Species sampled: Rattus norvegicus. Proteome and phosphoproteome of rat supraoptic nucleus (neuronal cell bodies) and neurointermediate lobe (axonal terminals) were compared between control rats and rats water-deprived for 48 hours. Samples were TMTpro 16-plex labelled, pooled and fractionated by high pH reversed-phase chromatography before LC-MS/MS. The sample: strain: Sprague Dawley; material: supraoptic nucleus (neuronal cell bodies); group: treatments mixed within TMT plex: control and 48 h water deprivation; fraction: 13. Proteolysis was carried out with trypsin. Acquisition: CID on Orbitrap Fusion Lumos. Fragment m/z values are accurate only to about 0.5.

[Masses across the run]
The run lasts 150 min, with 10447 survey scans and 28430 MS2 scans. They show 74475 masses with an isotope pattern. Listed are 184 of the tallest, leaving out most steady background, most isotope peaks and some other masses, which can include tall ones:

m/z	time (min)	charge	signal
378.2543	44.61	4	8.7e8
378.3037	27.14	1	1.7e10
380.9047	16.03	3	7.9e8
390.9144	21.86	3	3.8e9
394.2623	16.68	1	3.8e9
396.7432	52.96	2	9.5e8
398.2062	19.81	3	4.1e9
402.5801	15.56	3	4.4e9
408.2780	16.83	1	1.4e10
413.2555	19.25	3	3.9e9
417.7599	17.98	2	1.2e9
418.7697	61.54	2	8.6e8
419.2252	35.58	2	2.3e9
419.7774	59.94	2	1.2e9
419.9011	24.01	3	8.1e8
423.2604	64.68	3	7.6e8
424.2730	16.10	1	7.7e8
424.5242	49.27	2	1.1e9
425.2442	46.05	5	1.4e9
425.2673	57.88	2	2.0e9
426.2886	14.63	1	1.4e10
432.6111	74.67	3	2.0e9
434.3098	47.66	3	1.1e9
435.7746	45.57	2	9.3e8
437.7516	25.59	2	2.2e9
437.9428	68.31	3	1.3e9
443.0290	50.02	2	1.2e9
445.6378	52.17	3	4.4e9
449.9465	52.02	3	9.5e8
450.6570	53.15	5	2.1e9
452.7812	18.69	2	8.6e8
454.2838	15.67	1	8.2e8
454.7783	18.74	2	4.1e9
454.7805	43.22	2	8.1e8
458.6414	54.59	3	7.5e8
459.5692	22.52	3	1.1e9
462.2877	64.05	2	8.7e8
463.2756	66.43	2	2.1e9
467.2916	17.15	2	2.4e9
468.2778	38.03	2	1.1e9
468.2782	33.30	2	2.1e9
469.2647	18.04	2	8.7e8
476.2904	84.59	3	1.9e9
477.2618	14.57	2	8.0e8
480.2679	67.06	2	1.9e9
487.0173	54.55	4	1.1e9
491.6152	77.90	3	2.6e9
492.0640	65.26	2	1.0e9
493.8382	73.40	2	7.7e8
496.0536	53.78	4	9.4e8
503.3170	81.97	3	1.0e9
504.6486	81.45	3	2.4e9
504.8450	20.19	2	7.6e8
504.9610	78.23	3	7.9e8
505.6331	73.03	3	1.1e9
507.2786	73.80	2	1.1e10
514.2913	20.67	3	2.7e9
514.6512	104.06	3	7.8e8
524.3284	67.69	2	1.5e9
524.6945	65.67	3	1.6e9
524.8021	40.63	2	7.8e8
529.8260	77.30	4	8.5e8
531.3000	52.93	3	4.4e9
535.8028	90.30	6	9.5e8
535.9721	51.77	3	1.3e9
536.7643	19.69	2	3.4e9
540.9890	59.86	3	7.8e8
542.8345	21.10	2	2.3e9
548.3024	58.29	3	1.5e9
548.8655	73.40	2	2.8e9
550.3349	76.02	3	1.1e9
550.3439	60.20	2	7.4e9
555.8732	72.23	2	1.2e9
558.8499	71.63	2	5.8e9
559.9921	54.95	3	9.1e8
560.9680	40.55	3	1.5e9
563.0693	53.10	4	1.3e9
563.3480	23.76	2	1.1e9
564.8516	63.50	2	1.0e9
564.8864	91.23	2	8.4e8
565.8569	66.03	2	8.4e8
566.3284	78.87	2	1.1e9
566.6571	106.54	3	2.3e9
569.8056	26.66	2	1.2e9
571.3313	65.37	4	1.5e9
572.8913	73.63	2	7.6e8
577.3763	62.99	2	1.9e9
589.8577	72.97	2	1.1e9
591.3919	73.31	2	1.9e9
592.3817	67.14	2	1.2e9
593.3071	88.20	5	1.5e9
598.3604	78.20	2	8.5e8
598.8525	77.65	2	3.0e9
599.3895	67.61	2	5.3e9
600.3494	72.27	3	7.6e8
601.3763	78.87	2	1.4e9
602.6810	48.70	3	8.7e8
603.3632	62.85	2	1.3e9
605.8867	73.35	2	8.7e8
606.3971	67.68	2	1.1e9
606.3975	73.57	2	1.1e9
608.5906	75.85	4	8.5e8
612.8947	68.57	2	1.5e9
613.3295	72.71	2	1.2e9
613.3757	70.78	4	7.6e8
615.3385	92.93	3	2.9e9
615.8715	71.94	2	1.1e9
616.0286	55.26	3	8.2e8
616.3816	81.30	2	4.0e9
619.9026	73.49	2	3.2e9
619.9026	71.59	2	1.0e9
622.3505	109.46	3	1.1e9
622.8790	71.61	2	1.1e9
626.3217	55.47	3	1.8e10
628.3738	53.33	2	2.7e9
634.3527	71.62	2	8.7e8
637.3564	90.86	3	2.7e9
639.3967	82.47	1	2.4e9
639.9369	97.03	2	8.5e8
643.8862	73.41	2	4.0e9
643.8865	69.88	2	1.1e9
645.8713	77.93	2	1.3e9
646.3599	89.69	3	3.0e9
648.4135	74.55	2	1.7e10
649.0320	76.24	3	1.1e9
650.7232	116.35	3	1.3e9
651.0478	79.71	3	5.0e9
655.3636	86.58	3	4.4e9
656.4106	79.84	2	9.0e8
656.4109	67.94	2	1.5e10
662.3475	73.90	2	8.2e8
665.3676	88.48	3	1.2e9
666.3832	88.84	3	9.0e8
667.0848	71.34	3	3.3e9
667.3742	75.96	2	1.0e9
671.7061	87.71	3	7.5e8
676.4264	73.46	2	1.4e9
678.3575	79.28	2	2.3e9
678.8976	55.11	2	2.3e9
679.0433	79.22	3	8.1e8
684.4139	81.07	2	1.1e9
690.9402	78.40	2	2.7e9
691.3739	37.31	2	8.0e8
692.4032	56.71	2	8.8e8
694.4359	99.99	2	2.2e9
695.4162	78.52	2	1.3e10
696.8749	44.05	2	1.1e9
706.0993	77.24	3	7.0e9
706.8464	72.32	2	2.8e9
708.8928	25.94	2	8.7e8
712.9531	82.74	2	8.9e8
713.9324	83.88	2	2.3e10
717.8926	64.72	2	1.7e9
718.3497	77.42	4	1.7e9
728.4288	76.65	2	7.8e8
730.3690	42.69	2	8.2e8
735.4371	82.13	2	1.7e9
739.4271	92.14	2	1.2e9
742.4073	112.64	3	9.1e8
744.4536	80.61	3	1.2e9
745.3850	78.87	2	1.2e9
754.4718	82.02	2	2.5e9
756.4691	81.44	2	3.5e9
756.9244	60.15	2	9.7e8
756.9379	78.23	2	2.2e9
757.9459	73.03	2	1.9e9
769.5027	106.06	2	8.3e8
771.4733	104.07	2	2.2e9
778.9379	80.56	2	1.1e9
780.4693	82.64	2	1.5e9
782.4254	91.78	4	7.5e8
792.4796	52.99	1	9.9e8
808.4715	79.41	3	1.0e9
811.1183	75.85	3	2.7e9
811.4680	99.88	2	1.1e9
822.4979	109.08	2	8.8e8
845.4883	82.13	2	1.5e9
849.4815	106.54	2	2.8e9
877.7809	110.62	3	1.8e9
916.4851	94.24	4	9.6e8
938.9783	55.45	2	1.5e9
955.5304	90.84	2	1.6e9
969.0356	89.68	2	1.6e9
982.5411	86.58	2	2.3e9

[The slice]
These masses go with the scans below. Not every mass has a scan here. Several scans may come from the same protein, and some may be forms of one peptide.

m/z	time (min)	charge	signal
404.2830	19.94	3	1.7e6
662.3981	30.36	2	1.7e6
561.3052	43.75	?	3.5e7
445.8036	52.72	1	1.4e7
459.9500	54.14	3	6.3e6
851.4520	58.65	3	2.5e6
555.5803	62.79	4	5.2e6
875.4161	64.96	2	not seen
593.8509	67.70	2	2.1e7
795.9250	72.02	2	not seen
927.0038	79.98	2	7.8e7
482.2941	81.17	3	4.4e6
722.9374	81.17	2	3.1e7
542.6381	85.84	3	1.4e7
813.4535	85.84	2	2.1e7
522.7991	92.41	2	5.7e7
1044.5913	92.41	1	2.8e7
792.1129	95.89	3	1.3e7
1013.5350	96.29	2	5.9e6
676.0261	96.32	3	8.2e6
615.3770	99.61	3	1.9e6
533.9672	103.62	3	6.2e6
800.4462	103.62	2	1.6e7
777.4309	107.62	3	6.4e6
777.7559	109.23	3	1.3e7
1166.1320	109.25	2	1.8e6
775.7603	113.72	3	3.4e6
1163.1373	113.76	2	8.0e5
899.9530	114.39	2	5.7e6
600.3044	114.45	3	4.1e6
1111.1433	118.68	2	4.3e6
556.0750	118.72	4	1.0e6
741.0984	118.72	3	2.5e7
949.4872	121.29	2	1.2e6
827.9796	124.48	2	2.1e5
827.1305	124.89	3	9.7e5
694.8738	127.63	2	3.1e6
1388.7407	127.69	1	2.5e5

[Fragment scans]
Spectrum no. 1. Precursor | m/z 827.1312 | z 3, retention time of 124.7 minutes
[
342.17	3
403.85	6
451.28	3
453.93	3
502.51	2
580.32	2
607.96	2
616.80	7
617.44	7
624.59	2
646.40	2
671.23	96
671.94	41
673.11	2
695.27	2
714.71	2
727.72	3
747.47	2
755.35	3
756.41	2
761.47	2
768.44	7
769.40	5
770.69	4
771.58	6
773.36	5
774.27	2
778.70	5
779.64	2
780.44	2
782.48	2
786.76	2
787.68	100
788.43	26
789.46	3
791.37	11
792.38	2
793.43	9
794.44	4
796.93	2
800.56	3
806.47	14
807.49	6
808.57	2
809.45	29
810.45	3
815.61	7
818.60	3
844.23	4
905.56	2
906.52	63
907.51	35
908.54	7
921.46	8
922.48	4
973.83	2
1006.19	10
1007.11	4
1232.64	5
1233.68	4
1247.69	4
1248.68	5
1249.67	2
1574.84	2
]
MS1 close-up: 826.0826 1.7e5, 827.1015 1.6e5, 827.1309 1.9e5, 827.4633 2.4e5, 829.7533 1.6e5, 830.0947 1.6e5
Hits: {"[+304.2071]-ANVGFLPPFPTLDPEEK[+304.2071]": 0.99}
Protein: Afamin (Afm, P36953)
Peak labels: y_11++ (787.68), b_6 (906.52), b_6 13C (907.51), y_4 (806.47), b_16-H2O++ (1006.19), b_5 (793.43), y_5 (921.46), y_8++ (616.80), y_4 13C (807.49), y_4++ (403.85), y_8 (1232.64), y_12++ (844.23), y_8 13C (1233.68), b_9 (1247.69), y_5 13C (922.48), b_5 13C (794.44), y_1 (451.28), b_9++ (624.59), b_4 (646.40), y_2 (580.32)

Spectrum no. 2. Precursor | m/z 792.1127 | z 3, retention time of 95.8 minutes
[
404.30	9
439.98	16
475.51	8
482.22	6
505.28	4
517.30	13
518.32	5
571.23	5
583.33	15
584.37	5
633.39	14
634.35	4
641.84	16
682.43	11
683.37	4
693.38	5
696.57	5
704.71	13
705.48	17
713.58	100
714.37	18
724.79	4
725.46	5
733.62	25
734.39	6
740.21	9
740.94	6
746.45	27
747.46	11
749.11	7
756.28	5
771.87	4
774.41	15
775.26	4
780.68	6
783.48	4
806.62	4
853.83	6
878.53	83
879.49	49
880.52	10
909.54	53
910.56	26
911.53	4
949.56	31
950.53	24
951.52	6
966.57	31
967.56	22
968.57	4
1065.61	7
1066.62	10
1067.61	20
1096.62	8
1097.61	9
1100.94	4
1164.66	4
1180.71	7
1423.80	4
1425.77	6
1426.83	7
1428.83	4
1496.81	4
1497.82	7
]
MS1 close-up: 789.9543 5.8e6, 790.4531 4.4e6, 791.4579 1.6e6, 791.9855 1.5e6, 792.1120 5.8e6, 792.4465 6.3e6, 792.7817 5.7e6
Hits: {"[+304.2071]-TVQLYGPTNFAPVVTHVAR": 0.99}
Protein: Copine-5 (Cpne5, A0A8I6A0U5)
Peak labels: b_10++ (713.58), y_8 (878.53), b_5 (909.54), y_8 13C (879.49), y_9 (949.56), b_6 (966.57), b_4 (746.45), b_5 13C (910.56), y_14++ (733.62), y_9 13C (950.53), b_6 13C (967.56), y_8++ (439.98), y_5 (583.33), b_3 (633.39), y_13++ or b_10-H2O++ (704.71), y_6 (682.43), b_4 13C (747.46), y_11+++ (404.30), y_10 (1096.62), y_9++ (475.51), b_11++ (749.11), y_4 (482.22), b_10 (1425.77), y_5 13C (584.37), y_6 13C (683.37), b_2 (505.28), b_11 (1496.81), b_3 13C (634.35), b_8 (1164.66)

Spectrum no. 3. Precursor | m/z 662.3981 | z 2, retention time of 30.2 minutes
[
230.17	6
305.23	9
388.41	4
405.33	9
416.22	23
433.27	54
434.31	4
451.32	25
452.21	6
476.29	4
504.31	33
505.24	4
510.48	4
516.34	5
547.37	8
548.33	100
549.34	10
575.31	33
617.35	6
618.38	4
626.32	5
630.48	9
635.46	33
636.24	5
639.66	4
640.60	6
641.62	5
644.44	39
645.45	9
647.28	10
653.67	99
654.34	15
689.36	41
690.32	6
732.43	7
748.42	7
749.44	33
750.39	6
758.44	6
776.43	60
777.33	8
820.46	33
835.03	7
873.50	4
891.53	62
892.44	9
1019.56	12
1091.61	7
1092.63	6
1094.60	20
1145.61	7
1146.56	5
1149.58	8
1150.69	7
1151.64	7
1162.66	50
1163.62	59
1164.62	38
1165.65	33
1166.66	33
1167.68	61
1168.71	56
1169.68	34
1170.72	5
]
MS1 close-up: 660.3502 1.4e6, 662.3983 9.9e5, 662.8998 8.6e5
Hits: {"[+304.2071]-QAANSPK[+304.2071]": 0.99}
Protein: Signal-induced proliferation-associated 1-like protein 2 (Sipa1l2, Q5JCS6)
Peak labels: y_2 (548.33), p-H2O++ (653.67), y_6 (891.53), b_5 (776.43), b_1 (433.27), b_4 (689.36), y_4 (749.44), y_5 (820.46), y_3 (635.46), b_2 (504.31), b_3 (575.31), y_1 (451.32), p-NH3++ (654.34), y_2 13C (549.34), y_6 13C (892.44), a_1 (405.33), b_5 13C (777.33), a_3 (547.37), y_4-NH3 (732.43), a_5 (748.42), y_1 13C (452.21), b_5-H2O (758.44), y_3-H2O (617.35), y_4 13C (750.39), b_4 13C (690.32), a_2 (476.29), b_2 13C (505.24)

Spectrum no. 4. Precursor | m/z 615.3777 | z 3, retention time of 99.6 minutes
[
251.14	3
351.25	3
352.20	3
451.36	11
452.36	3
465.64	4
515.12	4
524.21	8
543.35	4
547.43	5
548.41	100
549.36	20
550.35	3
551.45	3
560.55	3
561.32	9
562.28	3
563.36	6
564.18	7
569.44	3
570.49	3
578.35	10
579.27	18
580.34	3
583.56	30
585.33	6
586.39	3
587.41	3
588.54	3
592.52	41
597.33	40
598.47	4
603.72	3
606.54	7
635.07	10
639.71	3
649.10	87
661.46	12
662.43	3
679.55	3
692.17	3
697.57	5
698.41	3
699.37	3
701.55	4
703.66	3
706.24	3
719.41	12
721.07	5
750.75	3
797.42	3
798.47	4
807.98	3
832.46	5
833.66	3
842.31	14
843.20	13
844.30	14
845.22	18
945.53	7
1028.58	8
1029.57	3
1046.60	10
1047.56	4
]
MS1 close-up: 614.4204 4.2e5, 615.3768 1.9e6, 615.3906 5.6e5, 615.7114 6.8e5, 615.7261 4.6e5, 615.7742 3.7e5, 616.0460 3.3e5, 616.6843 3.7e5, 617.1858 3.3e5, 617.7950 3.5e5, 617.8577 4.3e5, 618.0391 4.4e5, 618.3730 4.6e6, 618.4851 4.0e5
Hits: {"[+304.2071]-EGIDILTHLPK[+304.2071]": 0.99}
Protein: Complement C5 (C5, P08650)
Peak labels: y_2 (548.41), b_9++ (649.10), b_8++ (592.52), b_8-H2O++ (583.56), y_2 13C (549.36), y_3 (661.46), b_4 (719.41), y_1 (451.36), b_7 (1046.60), b_7-H2O (1028.58), b_7++ (524.21), b_6 (945.53), y_7++ (563.36), b_5 (832.46), b_7 13C (1047.56), y_4 (798.47), y_1 13C (452.36), b_5 13C (833.66), b_7-H2O 13C (1029.57), y_3 13C (662.43)

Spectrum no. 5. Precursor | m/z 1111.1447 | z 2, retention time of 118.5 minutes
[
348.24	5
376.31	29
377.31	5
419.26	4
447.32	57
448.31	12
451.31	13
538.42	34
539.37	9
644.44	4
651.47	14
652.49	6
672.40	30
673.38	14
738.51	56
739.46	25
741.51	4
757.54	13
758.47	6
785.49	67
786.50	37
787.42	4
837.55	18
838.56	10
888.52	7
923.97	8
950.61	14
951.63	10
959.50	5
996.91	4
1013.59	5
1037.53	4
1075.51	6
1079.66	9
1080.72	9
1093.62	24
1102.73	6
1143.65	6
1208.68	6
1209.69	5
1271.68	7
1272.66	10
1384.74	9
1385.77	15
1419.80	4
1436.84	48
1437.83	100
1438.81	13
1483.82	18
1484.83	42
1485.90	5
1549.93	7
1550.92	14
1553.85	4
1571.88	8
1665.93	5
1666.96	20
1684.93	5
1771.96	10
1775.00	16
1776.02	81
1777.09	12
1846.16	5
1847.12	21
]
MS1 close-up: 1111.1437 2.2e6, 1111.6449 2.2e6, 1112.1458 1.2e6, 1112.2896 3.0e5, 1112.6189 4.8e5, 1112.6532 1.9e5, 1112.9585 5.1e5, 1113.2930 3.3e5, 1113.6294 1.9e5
Hits: {"[+304.2071]-AAPQLPMEELVSLSK[+304.2071]": 0.99}
Protein: Afamin (Afm, P36953)
Peak labels: b_5 (785.49), b_2 (447.32), y_4 (738.51), y_10 (1436.84), b_5 13C (786.50), y_2 (538.42), b_4 (672.40), b_1 (376.31), y_4 13C (739.46), b_13-NH3 (1666.96), y_5 (837.55), b_11 (1483.82), y_13 (1775.00), y_6 (950.61), y_3 (651.47), b_4 13C (673.38), y_1 (451.31), a_5 (757.54), b_2 13C (448.31), y_5 13C (838.56), y_6 13C (951.63), y_7 (1079.66), b_10 (1384.74), y_2 13C (539.37), y_14++ (923.97), b_9 (1271.68), y_11 (1549.93), y_8 (1208.68), y_3 13C (652.49), a_1 (348.24), b_7 (1013.59), y_8 13C (1209.69), b_1 13C (377.31), b_13-H2O (1665.93), y_14 (1846.16), a_2 (419.26), a_4 (644.44), y_10-NH3 (1419.80), b_12-NH3 (1553.85)

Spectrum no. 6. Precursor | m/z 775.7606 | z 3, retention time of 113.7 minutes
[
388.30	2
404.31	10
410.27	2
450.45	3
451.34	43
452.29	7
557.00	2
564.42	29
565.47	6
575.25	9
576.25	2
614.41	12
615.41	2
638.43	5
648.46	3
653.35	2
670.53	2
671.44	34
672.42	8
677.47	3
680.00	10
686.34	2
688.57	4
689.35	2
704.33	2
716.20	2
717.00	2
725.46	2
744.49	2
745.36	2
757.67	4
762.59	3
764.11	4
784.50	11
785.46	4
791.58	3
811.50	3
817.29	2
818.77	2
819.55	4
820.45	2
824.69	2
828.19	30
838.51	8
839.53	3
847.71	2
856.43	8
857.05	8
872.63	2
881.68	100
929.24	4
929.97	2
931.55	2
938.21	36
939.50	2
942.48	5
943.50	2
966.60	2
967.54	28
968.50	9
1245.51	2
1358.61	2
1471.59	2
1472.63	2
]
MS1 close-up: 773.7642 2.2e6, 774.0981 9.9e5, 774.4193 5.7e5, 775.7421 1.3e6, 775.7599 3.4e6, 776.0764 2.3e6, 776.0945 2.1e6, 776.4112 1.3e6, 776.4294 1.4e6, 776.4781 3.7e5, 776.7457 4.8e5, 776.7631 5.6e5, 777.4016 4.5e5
Hits: {"[+304.2071]-FSVSIEPESNFIGYK[+304.2071]": 0.99}
Protein: Complement C5 (C5, P08650)
Peak labels: y_1 (451.34), b_14++ (938.21), y_3 (671.44), b_12++ (828.19), b_6 (967.54), y_2 (614.41), y_4 (784.50), y_9++ (680.00), b_6 13C (968.50), b_5 (838.51), b_13++ (856.43), y_3 13C (672.42), b_3 (638.43), y_4 13C (785.46), b_11-H2O++ (762.59), b_5 13C (839.53), y_2 13C (615.41), y_10++ (744.49), b_4 (725.46), y_5 (931.55)

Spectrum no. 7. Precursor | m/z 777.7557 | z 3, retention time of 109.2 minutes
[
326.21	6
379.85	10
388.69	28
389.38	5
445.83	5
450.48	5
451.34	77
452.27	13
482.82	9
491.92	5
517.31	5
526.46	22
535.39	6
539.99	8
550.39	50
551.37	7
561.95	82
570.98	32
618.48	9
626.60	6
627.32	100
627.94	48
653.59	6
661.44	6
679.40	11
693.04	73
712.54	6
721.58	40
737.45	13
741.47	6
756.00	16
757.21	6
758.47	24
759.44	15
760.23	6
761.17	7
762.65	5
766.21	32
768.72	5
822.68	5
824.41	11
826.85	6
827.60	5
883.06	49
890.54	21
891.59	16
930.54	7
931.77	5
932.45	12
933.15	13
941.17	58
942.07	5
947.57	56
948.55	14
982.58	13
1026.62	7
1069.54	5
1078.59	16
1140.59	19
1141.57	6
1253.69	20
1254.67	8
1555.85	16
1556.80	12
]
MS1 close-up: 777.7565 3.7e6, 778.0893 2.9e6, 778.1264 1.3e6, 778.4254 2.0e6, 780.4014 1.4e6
Hits: {"[+304.2071]-FGDLSSASAIMGNPQ[+0.9840]VK[+304.2071]": 0.85, "[+304.2071]-FGDLSSASAIMGN[+0.9840]PQVK[+304.2071]": 0.15}
Same sequence; the site is what is uncertain.
Protein: Hemoglobin subunit beta-2 (P11517) (or a close relative)
Peak labels, assuming the first: b_10++ (627.32), b_9-H2O++ (561.95), y_1 (451.34), b_11++ (693.04), b_16++ (941.17), y_6 (947.57), y_2 (550.39), b_12++ (721.58), b_9++ (570.98), y_4++ (388.69), y_4-H2O (758.47), b_8-H2O++ (526.46), y_5 (890.54), b_10 (1253.69), b_9 (1140.59), y_7 (1078.59), b_13 (1555.85), y_6 13C (948.55), b_7 (982.58), b_4 (737.45), b_13 13C (1556.80), y_3 (679.40), b_5 (824.41), b_10-H2O++ (618.48), y_7++ (539.99), b_10 13C (1254.67), y_6-NH3 (930.54), y_2 13C (551.37), b_8++ (535.39), b_9 13C (1141.57), y_3-H2O (661.44), b_14++ (826.85), b_12-H2O++ (712.54), y_5++ (445.83), b_8 (1069.54)

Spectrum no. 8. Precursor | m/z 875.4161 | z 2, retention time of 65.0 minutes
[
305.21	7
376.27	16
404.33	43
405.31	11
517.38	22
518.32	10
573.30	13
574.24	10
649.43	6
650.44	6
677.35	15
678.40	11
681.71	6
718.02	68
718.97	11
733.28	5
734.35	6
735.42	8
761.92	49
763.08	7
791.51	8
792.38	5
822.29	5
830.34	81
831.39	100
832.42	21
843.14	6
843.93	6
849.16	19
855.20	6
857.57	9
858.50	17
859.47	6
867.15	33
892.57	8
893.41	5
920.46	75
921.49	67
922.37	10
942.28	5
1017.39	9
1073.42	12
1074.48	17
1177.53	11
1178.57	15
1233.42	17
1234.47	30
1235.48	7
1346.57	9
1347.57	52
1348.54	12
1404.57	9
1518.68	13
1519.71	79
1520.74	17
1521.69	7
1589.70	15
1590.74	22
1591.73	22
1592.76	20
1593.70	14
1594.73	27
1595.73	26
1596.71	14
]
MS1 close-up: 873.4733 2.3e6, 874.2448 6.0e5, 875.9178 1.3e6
Hits: {"[+304.2071]-VLC[+57.0215]GGEPC[+57.0215]PEN[+0.9840]GR": 0.65}
Protein: Membrane-associated guanylate kinase, WW and PDZ domain-containing protein 2 (Magi2, O88382), if the peptide is right
Peak labels: y_7 (830.34), b_6 (920.46), b_1 (404.33), b_2 (517.38), y_11 (1233.42), a_1 (376.27), b_3 (677.35), b_11 (1518.68), y_5 (573.30), y_10 (1073.42), b_8 (1177.53), b_1 13C (405.31), b_2 13C (518.32), b_7 (1017.39), y_12 (1346.57), a_6 (892.57), b_5 (791.51), b_4 (734.35), a_3 (649.43), y_8-NH3 (942.28), y_6 (733.28)

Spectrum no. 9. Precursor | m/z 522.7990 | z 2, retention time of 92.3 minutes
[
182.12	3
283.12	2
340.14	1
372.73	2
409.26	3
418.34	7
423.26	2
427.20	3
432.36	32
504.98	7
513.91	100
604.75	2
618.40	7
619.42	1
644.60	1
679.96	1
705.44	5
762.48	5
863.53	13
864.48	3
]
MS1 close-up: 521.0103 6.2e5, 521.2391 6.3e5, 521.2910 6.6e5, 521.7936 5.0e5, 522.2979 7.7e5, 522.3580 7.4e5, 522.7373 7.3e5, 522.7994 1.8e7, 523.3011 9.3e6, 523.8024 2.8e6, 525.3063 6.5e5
Hits: {"[+304.2071]-LSISGTY": 0.99}
Protein: Alpha-1-antiproteinase (Serpina1, P17475)
Peak labels: p-H2O++ (513.91), b_6 (863.53), b_1 (418.34), b_3 (618.40), b_5 (762.48), b_4 (705.44), y_4-H2O (409.26), y_1 (182.12), y_4 (427.20), b_6 13C (864.48), y_2 (283.12), y_3 (340.14), b_3 13C (619.42)

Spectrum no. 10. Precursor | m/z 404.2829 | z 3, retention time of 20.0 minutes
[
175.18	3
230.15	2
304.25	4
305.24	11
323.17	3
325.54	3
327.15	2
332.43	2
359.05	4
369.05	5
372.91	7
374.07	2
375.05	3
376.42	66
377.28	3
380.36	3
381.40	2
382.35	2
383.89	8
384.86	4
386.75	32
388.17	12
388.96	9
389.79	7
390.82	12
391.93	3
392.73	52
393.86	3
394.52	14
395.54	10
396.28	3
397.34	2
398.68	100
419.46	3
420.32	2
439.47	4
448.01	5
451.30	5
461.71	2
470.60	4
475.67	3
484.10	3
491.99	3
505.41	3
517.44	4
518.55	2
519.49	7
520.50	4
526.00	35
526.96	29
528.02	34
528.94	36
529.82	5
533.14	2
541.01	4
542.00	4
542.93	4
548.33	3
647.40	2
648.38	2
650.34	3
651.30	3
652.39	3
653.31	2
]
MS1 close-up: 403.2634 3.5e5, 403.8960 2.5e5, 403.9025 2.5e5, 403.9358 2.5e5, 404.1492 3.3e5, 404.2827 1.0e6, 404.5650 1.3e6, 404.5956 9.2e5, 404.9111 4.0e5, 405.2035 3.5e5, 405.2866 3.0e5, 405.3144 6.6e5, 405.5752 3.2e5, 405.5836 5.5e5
Hits: no peptide assigned

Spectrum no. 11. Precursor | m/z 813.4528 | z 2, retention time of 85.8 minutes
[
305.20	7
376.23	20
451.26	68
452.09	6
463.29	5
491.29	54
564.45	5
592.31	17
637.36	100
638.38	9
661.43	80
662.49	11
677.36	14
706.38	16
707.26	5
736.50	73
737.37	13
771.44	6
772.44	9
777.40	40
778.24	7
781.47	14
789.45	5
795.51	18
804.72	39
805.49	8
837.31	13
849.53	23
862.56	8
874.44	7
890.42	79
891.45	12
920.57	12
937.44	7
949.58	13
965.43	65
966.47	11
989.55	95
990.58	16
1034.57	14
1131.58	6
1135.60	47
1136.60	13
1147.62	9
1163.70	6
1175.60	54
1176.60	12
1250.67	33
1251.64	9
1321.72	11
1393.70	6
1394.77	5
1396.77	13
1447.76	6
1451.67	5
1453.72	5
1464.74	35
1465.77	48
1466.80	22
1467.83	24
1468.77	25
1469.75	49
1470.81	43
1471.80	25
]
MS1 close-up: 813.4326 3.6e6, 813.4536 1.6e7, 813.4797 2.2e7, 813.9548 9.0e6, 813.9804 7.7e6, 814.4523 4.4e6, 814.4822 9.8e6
Hits: {"[+304.2071]-ADWC[+57.0215]QPLK[+304.2071]": 0.99}
Protein: Afamin (Afm, P36953)
Peak labels: y_3 (661.43), y_1 (451.26), b_5 (965.43), b_7 (1175.60), b_2 (491.29), y_6 (1135.60), p-H2O++ (804.72), y_7 (1250.67), b_1 (376.23), b_3 (677.36), b_4 (837.31), y_6 13C (1136.60), y_5 (949.58), b_7 13C (1176.60), y_3 13C (662.49), b_5 13C (966.47), a_7 (1147.62), y_4-NH3 (772.44), y_7 13C (1251.64), a_5 (937.44), y_4-H2O (771.44), y_1 13C (452.09), a_2 (463.29), y_4 (789.45), y_2 (564.45)

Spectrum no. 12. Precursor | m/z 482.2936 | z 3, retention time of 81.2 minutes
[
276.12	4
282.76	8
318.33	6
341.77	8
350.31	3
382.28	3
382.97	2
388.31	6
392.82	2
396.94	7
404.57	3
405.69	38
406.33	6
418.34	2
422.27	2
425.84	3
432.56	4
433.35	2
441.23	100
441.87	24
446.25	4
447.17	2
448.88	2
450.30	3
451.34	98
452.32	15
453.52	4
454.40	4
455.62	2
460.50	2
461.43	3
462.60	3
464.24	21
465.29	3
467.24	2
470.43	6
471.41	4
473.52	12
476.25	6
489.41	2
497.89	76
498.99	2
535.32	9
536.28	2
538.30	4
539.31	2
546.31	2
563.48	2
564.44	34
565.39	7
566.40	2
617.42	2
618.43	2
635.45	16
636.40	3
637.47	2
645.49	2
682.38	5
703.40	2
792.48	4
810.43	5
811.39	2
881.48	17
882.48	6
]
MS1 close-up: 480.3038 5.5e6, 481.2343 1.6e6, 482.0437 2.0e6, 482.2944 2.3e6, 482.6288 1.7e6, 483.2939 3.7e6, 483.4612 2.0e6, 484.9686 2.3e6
Hits: {"[+304.2071]-TEFQALK[+304.2071]": 0.99}
Protein: Neurabin-1 (Ppp1r9a, O35867)
Peak labels: b_5++ (441.23), y_1 (451.34), b_6++ (497.89), b_4++ (405.69), y_2 (564.44), b_5 (881.48), y_3 (635.45), y_1 13C (452.32), b_2 (535.32), y_2 13C (565.39), b_1 (406.33), b_5 13C (882.48), b_4 (810.43), b_3 (682.38), y_3 13C (636.40), y_4++ (382.28), y_3-NH3 (618.43), b_4 13C (811.39), b_2 13C (536.28)

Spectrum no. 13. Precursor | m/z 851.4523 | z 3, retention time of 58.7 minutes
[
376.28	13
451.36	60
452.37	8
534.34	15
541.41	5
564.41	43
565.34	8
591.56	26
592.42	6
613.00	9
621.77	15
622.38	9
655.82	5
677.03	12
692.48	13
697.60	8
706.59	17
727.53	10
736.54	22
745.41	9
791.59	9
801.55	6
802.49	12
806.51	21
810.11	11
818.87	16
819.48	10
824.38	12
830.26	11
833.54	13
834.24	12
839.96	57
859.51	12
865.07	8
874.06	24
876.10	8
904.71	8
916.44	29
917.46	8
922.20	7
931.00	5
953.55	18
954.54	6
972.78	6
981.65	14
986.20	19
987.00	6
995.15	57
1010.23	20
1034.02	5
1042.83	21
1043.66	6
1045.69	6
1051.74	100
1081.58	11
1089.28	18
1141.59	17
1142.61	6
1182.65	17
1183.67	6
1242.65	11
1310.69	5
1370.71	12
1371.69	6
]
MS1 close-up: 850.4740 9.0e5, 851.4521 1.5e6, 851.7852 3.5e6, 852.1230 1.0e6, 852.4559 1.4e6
Hits: {"[+304.2071]-ASAGPGGGGPQTQTQM[+15.9949]NQLK[+304.2071]": 0.99}
Protein: Probable ATP-dependent RNA helicase DDX6 (Ddx6, D3ZD73)
Peak labels: b_19++ (1051.74), y_1 (451.36), b_18++ (995.15), y_2 (564.41), b_9 (916.44), b_16++ (874.06), b_14++ (736.54), y_4 (806.51), y_17++ (1010.23), b_18-H2O++ (986.20), y_5 (953.55), y_19++ (1089.28), y_9++ (706.59), b_11 (1141.59), y_7 (1182.65), y_11++ (818.87), b_3 (534.34), b_12++ (621.77), y_16++ (981.65), b_1 (376.28), y_3 (692.48), b_7 (802.49), b_13-H2O++ (677.03), b_8 (859.51), b_13 (1370.71), y_6 (1081.58), y_11-H2O++ (810.11), b_12 (1242.65), b_14-H2O++ or b_6-H2O (727.53), b_12-H2O++ (613.00), b_6 (745.41), b_15-H2O++ (791.59), y_14++ (904.71), b_9 13C (917.46), y_13++ (876.10), b_16-H2O++ (865.07), y_2 13C (565.34), y_1 13C (452.37), y_7 13C (1183.67), y_5 13C (954.54), y_18++ (1045.69), b_13 13C (1371.69), b_11 13C (1142.61), y_6++ (541.41), b_17++ (931.00), y_8++ (655.82), y_8 (1310.69)

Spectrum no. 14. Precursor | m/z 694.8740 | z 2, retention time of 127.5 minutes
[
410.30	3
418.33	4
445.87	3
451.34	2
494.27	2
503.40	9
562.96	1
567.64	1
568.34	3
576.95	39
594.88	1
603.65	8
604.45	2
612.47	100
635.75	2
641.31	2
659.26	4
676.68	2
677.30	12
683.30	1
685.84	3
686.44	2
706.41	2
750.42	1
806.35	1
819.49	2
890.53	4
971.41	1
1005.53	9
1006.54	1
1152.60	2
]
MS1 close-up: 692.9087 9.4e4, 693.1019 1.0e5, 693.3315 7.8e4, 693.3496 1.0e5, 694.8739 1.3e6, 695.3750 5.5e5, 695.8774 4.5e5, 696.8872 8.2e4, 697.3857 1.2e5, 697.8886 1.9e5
Hits: {"[+304.2071]-ISSNLADFAF": 0.90}
Protein: Alpha-1-antiproteinase (Serpina1, P17475)
Peak labels: b_7 (1005.53), b_6 (890.53), b_1 (418.33), p-H2O++ (685.84), b_5 (819.49), b_8 (1152.60), b_4 (706.41), b_7 13C (1006.54)

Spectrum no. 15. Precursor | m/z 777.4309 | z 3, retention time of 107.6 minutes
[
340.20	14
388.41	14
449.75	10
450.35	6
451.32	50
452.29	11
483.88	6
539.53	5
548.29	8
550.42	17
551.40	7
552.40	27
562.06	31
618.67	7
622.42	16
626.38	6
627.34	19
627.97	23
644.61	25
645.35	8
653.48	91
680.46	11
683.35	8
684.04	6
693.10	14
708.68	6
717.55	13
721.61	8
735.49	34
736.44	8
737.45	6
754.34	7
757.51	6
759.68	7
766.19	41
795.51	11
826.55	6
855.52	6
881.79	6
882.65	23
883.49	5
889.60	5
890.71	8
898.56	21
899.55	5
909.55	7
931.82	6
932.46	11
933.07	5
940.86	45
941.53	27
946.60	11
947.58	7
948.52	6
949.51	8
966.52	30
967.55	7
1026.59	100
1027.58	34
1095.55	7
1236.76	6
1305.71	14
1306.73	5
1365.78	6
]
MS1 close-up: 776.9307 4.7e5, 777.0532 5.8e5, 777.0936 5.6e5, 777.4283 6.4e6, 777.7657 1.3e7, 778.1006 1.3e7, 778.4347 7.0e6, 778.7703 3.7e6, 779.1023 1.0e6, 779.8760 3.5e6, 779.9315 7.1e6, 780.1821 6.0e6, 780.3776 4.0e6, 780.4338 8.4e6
Relative to scan 7, this peptide measures about 0.97 Da lighter. Shared peaks include that scan's b_10++, b_11++, b_12++, b_16++, y_1, y_2, y_4++ and y_7++.
Hits: {"[+304.2071]-FGDLSSASAIMGNPQVK[+304.2071]": 0.90}
Protein: Hemoglobin subunit beta-2 (P11517) (or a close relative)
Peak labels: y_1 (451.32), b_16++ (940.86), b_9-H2O++ (562.06), b_10++ (627.34), y_2 (550.42), y_4++ (388.41), b_11++ (693.10), y_6 (946.60), b_12++ (721.61), y_6 13C (947.58), y_2 13C (551.40), b_11-H2O++ (684.04), y_4-H2O (757.51), y_5 (889.60), y_7++ (539.53)

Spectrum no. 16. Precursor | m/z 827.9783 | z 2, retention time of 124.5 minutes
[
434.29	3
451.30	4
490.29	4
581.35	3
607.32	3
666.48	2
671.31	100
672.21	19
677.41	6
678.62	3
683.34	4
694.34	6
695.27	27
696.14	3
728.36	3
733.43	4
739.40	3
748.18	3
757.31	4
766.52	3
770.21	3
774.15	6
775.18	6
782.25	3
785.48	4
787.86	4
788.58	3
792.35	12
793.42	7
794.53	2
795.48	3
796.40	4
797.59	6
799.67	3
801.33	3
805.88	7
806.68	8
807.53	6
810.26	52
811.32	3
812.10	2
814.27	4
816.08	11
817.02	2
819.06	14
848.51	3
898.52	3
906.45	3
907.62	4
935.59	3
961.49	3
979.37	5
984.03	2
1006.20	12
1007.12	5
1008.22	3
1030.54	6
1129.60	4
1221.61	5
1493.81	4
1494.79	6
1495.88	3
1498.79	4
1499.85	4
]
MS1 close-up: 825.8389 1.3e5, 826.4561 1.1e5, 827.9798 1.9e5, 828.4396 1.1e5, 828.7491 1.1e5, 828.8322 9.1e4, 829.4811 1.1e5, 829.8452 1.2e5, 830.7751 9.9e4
Hits: {"[+304.2071]-EFLIQIFSTPR": 0.90}
Protein: Ribosome biogenesis protein BRX1 homolog (Brix1, Q4QQT6)
Peak labels: p-H2O++ (819.06), b_3 (694.34), b_6-H2O (1030.54), y_10 (1221.61), b_1 (434.29), y_7 (848.51), y_5 (607.32), b_5 (935.59), y_8 (961.49), b_2 (581.35), a_3 (666.48)

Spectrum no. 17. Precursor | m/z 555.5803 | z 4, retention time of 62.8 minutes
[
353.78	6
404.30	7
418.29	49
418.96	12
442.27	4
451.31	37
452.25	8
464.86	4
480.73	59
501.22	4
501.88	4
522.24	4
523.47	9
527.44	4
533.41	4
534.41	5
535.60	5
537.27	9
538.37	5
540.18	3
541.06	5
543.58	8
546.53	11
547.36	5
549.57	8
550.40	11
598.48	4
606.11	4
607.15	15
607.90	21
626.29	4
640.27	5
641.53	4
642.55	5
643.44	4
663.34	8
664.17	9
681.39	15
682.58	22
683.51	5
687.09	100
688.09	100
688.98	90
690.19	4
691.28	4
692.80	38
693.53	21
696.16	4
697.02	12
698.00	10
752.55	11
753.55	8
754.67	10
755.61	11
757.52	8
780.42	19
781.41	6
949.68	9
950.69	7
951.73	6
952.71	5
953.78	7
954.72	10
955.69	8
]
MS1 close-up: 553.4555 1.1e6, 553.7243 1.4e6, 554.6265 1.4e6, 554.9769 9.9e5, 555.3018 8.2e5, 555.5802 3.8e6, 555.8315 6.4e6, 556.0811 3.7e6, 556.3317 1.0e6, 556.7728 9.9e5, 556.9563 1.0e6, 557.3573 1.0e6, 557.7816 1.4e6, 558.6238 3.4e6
Hits: {"[+304.2071]-VFNDK[+304.2071]GDEVK[+304.2071]R": 0.98}
Protein: Protein OSCP1 (Oscp1, Q4QQS3)
Peak labels: y_7+++ (480.73), y_4++ (418.29), b_7++ (692.80), b_10+++ (682.58), b_4 (780.42), b_5++ (607.15), a_2 (523.47), b_8++ (757.52), b_1 (404.30), b_4 13C (781.41), b_2-H2O (533.41)

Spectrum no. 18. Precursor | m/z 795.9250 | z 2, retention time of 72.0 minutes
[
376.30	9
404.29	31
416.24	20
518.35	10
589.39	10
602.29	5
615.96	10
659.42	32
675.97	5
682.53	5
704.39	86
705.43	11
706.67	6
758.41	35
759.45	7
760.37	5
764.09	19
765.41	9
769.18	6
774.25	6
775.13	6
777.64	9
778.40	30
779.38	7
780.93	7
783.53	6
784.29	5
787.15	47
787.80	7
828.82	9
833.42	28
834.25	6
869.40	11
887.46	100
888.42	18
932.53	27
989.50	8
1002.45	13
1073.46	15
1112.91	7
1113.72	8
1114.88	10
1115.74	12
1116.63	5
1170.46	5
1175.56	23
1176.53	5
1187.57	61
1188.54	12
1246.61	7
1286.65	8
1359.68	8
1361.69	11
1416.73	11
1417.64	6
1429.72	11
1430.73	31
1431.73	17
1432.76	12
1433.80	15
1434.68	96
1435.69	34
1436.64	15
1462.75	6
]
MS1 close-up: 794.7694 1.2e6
Hits: {"[+304.2071]-VNADN[+0.9840]VGAEALGR": 0.75}
Protein: Hemoglobin subunit beta-2 (P11517) (or a close relative), if the peptide is right
Peak labels: y_9 (887.46), b_4 (704.39), y_12 (1187.57), p-H2O++ (787.15), b_1 (404.29), b_9 (1175.56), y_4 (416.24), y_9 13C (888.42), y_11 (1073.46), y_10 (1002.45), y_12 13C (1188.54), b_4 13C (705.43), y_9-H2O (869.40), b_12 (1416.73), b_2 (518.35), b_3 (589.39), a_1 (376.30), b_11 (1359.68), b_10 (1246.61), b_12 13C (1417.64), y_12-NH3 (1170.46), b_9 13C (1176.53)

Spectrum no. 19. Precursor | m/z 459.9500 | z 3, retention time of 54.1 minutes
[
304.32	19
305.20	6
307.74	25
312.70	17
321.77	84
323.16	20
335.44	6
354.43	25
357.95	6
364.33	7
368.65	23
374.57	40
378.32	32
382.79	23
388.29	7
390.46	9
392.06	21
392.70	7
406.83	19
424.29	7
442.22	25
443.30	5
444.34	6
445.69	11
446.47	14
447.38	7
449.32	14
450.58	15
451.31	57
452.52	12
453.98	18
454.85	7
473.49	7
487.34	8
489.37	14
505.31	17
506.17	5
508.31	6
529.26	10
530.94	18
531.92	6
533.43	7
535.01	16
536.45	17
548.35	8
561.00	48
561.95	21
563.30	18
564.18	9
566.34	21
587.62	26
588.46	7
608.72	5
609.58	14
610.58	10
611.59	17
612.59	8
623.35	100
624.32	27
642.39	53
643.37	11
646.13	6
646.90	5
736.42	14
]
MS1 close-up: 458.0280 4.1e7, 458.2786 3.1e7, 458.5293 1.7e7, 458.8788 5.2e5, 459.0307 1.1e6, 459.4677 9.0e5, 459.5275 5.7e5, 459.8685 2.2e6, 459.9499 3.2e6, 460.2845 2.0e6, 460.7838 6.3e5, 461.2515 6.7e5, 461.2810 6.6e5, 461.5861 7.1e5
Hits: {"[+304.2071]-LSHIGDK[+304.2071]": 0.60, "[+304.2071]-LSHLGDK[+304.2071]": 0.35}
Mass alone cannot separate the I and L versions.
Protein: Signal-induced proliferation-associated 1-like protein 2 (Sipa1l2, Q5JCS6)
Peak labels, assuming the first: y_3 (623.35), b_3++ (321.77), y_1 (451.31), b_3 (642.39), b_4++ (378.32), y_3 13C (624.32), y_4++ (368.65), y_2 (566.34), b_5++ (406.83), b_2 (505.31), y_4 (736.42), b_3 13C (643.37), b_2-H2O (487.34), y_2-H2O (548.35), b_2 13C (506.17)

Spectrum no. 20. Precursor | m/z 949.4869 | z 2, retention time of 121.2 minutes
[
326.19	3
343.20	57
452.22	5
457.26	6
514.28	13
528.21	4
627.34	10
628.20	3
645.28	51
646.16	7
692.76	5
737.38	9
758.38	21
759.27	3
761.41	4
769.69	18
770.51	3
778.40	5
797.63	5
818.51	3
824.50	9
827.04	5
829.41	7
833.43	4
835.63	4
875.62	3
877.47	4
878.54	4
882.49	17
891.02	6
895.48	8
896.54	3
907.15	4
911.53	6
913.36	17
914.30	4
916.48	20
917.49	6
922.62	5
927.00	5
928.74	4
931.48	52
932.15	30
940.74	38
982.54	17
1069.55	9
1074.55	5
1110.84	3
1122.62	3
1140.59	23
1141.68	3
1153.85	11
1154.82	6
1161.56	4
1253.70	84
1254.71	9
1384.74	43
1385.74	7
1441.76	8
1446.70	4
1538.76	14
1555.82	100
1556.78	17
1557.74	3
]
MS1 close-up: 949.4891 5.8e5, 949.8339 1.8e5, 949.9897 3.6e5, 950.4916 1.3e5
Compared with scan 7, the neutral mass is about 433.29 Da lighter. Shared peaks include scan 7's b_4, b_5, b_7, b_8, b_9, b_10 and b_13. Shifted by that mass: that scan's y_5 to 457.26 (y_4 here), y_6 to 514.28 (y_5 here), y_7 to 645.28 (y_6 here).
Hits: {"[+304.2071]-FGDLSSASAIMGNPQV": 0.99}
Protein: Hemoglobin subunit beta-2 (P11517) (or a close relative)
Peak labels: b_13 (1555.82), b_10 (1253.70), y_3 (343.20), y_6 (645.28), b_11 (1384.74), p-H2O++ (940.74), b_9 (1140.59), y_7 (758.38), y_9 (916.48), b_7 (982.54), b_13 13C (1556.78), b_13-NH3 (1538.76), y_5 (514.28), y_6-H2O (627.34), b_10 13C (1254.71), b_4 (737.38), b_8 (1069.55), b_5 (824.50), b_12 (1441.76), b_11 13C (1385.74), y_8 (829.41), y_6 13C (646.16), b_6 (911.53), y_4 (457.26), y_9 13C (917.49), y_11 (1074.55), b_1 (452.22), y_12 (1161.56), y_15 (1446.70), b_9-H2O (1122.62), y_7 13C (759.27), b_9 13C (1141.68), y_3-NH3 (326.19)

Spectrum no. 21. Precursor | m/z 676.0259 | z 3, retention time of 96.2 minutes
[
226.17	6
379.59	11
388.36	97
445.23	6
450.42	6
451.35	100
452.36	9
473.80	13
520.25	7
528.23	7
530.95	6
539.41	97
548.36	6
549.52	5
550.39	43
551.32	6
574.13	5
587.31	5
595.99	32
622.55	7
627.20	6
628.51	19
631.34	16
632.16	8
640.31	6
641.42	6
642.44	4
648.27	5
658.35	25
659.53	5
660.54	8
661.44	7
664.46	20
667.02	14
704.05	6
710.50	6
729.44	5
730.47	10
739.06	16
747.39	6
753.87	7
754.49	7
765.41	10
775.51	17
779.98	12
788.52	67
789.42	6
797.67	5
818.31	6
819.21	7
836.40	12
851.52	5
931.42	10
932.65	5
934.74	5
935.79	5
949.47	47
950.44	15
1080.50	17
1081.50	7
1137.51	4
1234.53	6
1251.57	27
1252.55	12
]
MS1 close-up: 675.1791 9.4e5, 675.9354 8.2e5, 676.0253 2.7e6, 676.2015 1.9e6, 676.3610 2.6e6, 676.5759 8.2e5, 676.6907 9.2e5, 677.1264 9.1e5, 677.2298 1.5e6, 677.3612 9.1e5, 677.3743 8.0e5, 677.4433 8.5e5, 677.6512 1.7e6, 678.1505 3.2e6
Relative to scan 15, the neutral mass is about 304.21 Da lighter. Recurring here: scan 15's y_1, y_2, y_4++ and y_7++. Shifted by that mass, divided by the ion's charge: scan 15's b_16++ to 788.52.
Hits: {"FGDLSSASAIMGNPQVK[+304.2071]": 0.99}
Protein: Hemoglobin subunit beta-2 (P11517) (or a close relative)
Peak labels: y_1 (451.35), y_4++ (388.36), y_7++ (539.41), b_16++ (788.52), b_10 (949.47), y_2 (550.39), y_8++ (595.99), b_13 (1251.57), y_4 (775.51), b_11 (1080.50), b_15++ (739.06), y_9++ (631.34), b_10 13C (950.44), y_6++ (473.80), b_13 13C (1252.55), b_9 (836.40), b_8 (765.41), y_1 13C (452.36), y_3-H2O (660.54), y_12++ (753.87), b_11 13C (1081.50), b_5 (520.25), y_5++ (445.23), y_1++ (226.17), y_2 13C (551.32), b_13-NH3 (1234.53), b_8-H2O (747.39), y_11++ (710.50), y_13++ (797.67), b_12 (1137.51)

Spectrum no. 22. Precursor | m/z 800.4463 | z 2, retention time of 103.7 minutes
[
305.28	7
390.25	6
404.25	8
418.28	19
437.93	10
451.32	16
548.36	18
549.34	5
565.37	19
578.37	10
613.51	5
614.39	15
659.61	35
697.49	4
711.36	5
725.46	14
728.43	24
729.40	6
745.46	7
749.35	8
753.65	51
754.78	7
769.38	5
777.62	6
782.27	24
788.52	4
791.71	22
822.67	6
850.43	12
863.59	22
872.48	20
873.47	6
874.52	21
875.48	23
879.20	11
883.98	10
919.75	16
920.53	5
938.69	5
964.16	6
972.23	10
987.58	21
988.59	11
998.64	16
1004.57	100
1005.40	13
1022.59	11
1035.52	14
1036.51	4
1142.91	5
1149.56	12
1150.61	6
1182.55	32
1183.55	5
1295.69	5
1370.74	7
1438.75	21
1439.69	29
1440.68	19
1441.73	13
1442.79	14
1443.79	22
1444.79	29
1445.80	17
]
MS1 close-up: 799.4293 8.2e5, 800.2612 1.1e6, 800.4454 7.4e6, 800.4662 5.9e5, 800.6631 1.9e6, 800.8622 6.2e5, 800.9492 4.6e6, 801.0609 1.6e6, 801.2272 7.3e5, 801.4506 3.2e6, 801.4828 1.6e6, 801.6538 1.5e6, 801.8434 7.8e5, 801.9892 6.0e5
Hits: {"[+304.2071]-LC[+57.0215]FFYNK[+304.2071]": 0.99}
Protein: Afamin (Afm, P36953)
Peak labels: y_5-H2O (1004.57), y_6 (1182.55), y_3 (728.43), y_4 (875.48), p-H2O++ (791.71), b_4 (872.48), b_1 (418.28), y_2 (565.37), y_2-NH3 (548.36), y_1 (451.32), b_5 (1035.52), b_3 (725.46), y_5-H2O 13C (1005.40), b_6 (1149.56), y_5 (1022.59), b_2 (578.37), a_1 (390.25), b_6 13C (1150.61), b_4 13C (873.47), y_3 13C (729.40), y_6 13C (1183.55), y_3-NH3 (711.36), y_2-NH3 13C (549.34), a_3 (697.49), b_5 13C (1036.51)

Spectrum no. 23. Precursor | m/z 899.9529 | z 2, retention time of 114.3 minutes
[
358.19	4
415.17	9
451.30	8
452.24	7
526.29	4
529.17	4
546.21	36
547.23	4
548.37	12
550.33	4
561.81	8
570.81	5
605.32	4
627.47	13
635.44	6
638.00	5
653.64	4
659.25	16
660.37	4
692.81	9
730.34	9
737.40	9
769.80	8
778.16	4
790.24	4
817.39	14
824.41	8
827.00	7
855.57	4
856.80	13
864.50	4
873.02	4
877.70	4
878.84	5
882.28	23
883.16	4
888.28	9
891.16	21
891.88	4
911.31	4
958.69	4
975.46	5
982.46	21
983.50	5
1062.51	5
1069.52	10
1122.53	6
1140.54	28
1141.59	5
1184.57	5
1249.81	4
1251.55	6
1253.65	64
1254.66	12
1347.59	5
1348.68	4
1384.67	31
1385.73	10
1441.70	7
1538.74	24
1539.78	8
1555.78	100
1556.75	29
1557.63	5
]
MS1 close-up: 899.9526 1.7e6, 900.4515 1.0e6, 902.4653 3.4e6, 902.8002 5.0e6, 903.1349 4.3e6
Relative to scan 20, this peptide measures about 99.07 Da lighter. The peaks in common include scan 20's b_6, b_7, b_8, b_9, b_10, b_11, b_12 and b_13. Moved by the same mass: scan 20's y_4 to 358.19 (y_3 here), y_5 to 415.17 (y_4 here), y_6 to 546.21 (y_5 here), y_7 to 659.25 (y_6 here), y_8 to 730.34 (y_7 here).
Hits: {"[+304.2071]-FGDLSSASAIMGNPQ": 0.99}
Protein: Hemoglobin subunit beta-2 (P11517) (or a close relative)
Peak labels: b_13 (1555.78), b_10 (1253.65), y_5 (546.21), b_11 (1384.67), b_13 13C (1556.75), b_9 (1140.54), b_13-NH3 (1538.74), b_7 (982.46), p-H2O++ (891.16), y_6 (659.25), y_8 (817.39), b_10 13C (1254.66), b_11 13C (1385.73), b_8 (1069.52), y_9 (888.28), b_4 (737.40), y_4 (415.17), y_7 (730.34), b_13-NH3 13C (1539.78), b_5 (824.41), b_1 (452.24), b_12 (1441.70), b_9-H2O (1122.53), b_7 13C (983.50), y_11 (1062.51), y_10 (975.46), b_9 13C (1141.59), y_14 (1347.59), b_6 (911.31), y_6 13C (660.37), y_3 (358.19), y_14 13C (1348.68), y_5-NH3 (529.17), y_5 13C (547.23)

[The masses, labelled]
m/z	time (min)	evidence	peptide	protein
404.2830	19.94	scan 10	unassigned	-
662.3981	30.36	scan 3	[+304.2071]-QAANSPK[+304.2071]	Sipa1l2
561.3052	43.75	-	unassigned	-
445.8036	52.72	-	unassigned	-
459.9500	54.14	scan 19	[+304.2071]-LSHIGDK[+304.2071] (I or L uncertain)	Sipa1l2
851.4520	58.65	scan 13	[+304.2071]-ASAGPGGGGPQTQTQM[+15.9949]NQLK[+304.2071]	Ddx6
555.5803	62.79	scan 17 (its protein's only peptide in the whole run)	[+304.2071]-VFNDK[+304.2071]GDEVK[+304.2071]R	Oscp1 (rests on one peptide)
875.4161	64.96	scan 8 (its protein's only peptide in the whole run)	[+304.2071]-VLC[+57.0215]GGEPC[+57.0215]PEN[+0.9840]GR (uncertain)	Magi2, if the peptide is right (rests on one peptide)
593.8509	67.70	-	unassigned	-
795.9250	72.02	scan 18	[+304.2071]-VNADN[+0.9840]VGAEALGR (uncertain)	Hemoglobin subunit beta-2 (P11517) (or a close relative), if the peptide is right
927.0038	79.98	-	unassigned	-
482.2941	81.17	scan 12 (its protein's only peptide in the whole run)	[+304.2071]-TEFQALK[+304.2071]	Ppp1r9a (rests on one peptide)
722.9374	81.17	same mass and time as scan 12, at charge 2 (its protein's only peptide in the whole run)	[+304.2071]-TEFQALK[+304.2071]	Ppp1r9a (rests on one peptide)
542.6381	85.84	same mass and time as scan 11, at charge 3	[+304.2071]-ADWC[+57.0215]QPLK[+304.2071]	Afm
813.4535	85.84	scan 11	[+304.2071]-ADWC[+57.0215]QPLK[+304.2071]	Afm
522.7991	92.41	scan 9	[+304.2071]-LSISGTY	Serpina1
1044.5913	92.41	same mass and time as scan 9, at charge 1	[+304.2071]-LSISGTY	Serpina1
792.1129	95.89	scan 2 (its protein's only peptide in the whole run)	[+304.2071]-TVQLYGPTNFAPVVTHVAR	Cpne5 (rests on one peptide)
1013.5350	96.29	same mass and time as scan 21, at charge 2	FGDLSSASAIMGNPQVK[+304.2071]	Hemoglobin subunit beta-2 (P11517) (or a close relative)
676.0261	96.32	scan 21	FGDLSSASAIMGNPQVK[+304.2071]	Hemoglobin subunit beta-2 (P11517) (or a close relative)
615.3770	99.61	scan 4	[+304.2071]-EGIDILTHLPK[+304.2071]	C5
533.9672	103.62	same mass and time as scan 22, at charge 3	[+304.2071]-LC[+57.0215]FFYNK[+304.2071]	Afm
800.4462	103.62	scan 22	[+304.2071]-LC[+57.0215]FFYNK[+304.2071]	Afm
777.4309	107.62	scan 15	[+304.2071]-FGDLSSASAIMGNPQVK[+304.2071]	Hemoglobin subunit beta-2 (P11517) (or a close relative)
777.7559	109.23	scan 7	[+304.2071]-FGDLSSASAIMGNPQ[+0.9840]VK[+304.2071] (site uncertain)	Hemoglobin subunit beta-2 (P11517) (or a close relative)
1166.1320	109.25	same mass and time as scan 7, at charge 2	[+304.2071]-FGDLSSASAIMGNPQ[+0.9840]VK[+304.2071] (site uncertain)	Hemoglobin subunit beta-2 (P11517) (or a close relative)
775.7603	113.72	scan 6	[+304.2071]-FSVSIEPESNFIGYK[+304.2071]	C5
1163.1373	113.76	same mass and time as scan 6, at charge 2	[+304.2071]-FSVSIEPESNFIGYK[+304.2071]	C5
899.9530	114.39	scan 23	[+304.2071]-FGDLSSASAIMGNPQ	Hemoglobin subunit beta-2 (P11517) (or a close relative)
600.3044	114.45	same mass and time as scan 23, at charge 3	[+304.2071]-FGDLSSASAIMGNPQ	Hemoglobin subunit beta-2 (P11517) (or a close relative)
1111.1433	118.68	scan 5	[+304.2071]-AAPQLPMEELVSLSK[+304.2071]	Afm
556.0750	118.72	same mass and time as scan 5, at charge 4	[+304.2071]-AAPQLPMEELVSLSK[+304.2071]	Afm
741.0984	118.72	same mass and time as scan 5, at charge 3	[+304.2071]-AAPQLPMEELVSLSK[+304.2071]	Afm
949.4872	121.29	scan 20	[+304.2071]-FGDLSSASAIMGNPQV	Hemoglobin subunit beta-2 (P11517) (or a close relative)
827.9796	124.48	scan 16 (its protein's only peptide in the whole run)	[+304.2071]-EFLIQIFSTPR	Brix1 (rests on one peptide)
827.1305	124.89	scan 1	[+304.2071]-ANVGFLPPFPTLDPEEK[+304.2071]	Afm
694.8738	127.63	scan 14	[+304.2071]-ISSNLADFAF	Serpina1
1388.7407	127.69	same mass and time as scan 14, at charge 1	[+304.2071]-ISSNLADFAF	Serpina1

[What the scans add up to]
- Scans 1, 5, 11 and 22: 4 peptides of Afamin (Afm, P36953). These scans cover residues 123-129, 131-147, 438-452 and 533-540 of its 608 residues.
- Scans 3 and 19: 2 peptides of Signal-induced proliferation-associated 1-like protein 2 (Sipa1l2, Q5JCS6). These scans cover residues 585-591 and 1213-1219 of its 1722 residues.
- Scans 4 and 6: 2 peptides of Complement C5 (C5, P08650). These scans cover residues 227-241 and 999-1009 of its 1681 residues.
- Scans 7, 15, 20, 21 and 23: 3 peptides of Hemoglobin subunit beta-2 (P11517). These scans cover residues 46-62 of its 147 residues. Scan 18 may belong here too.
- Scans 9 and 14: 2 peptides of Alpha-1-antiproteinase (Serpina1, P17475). These scans cover residues 44-53 and 309-315 of its 411 residues.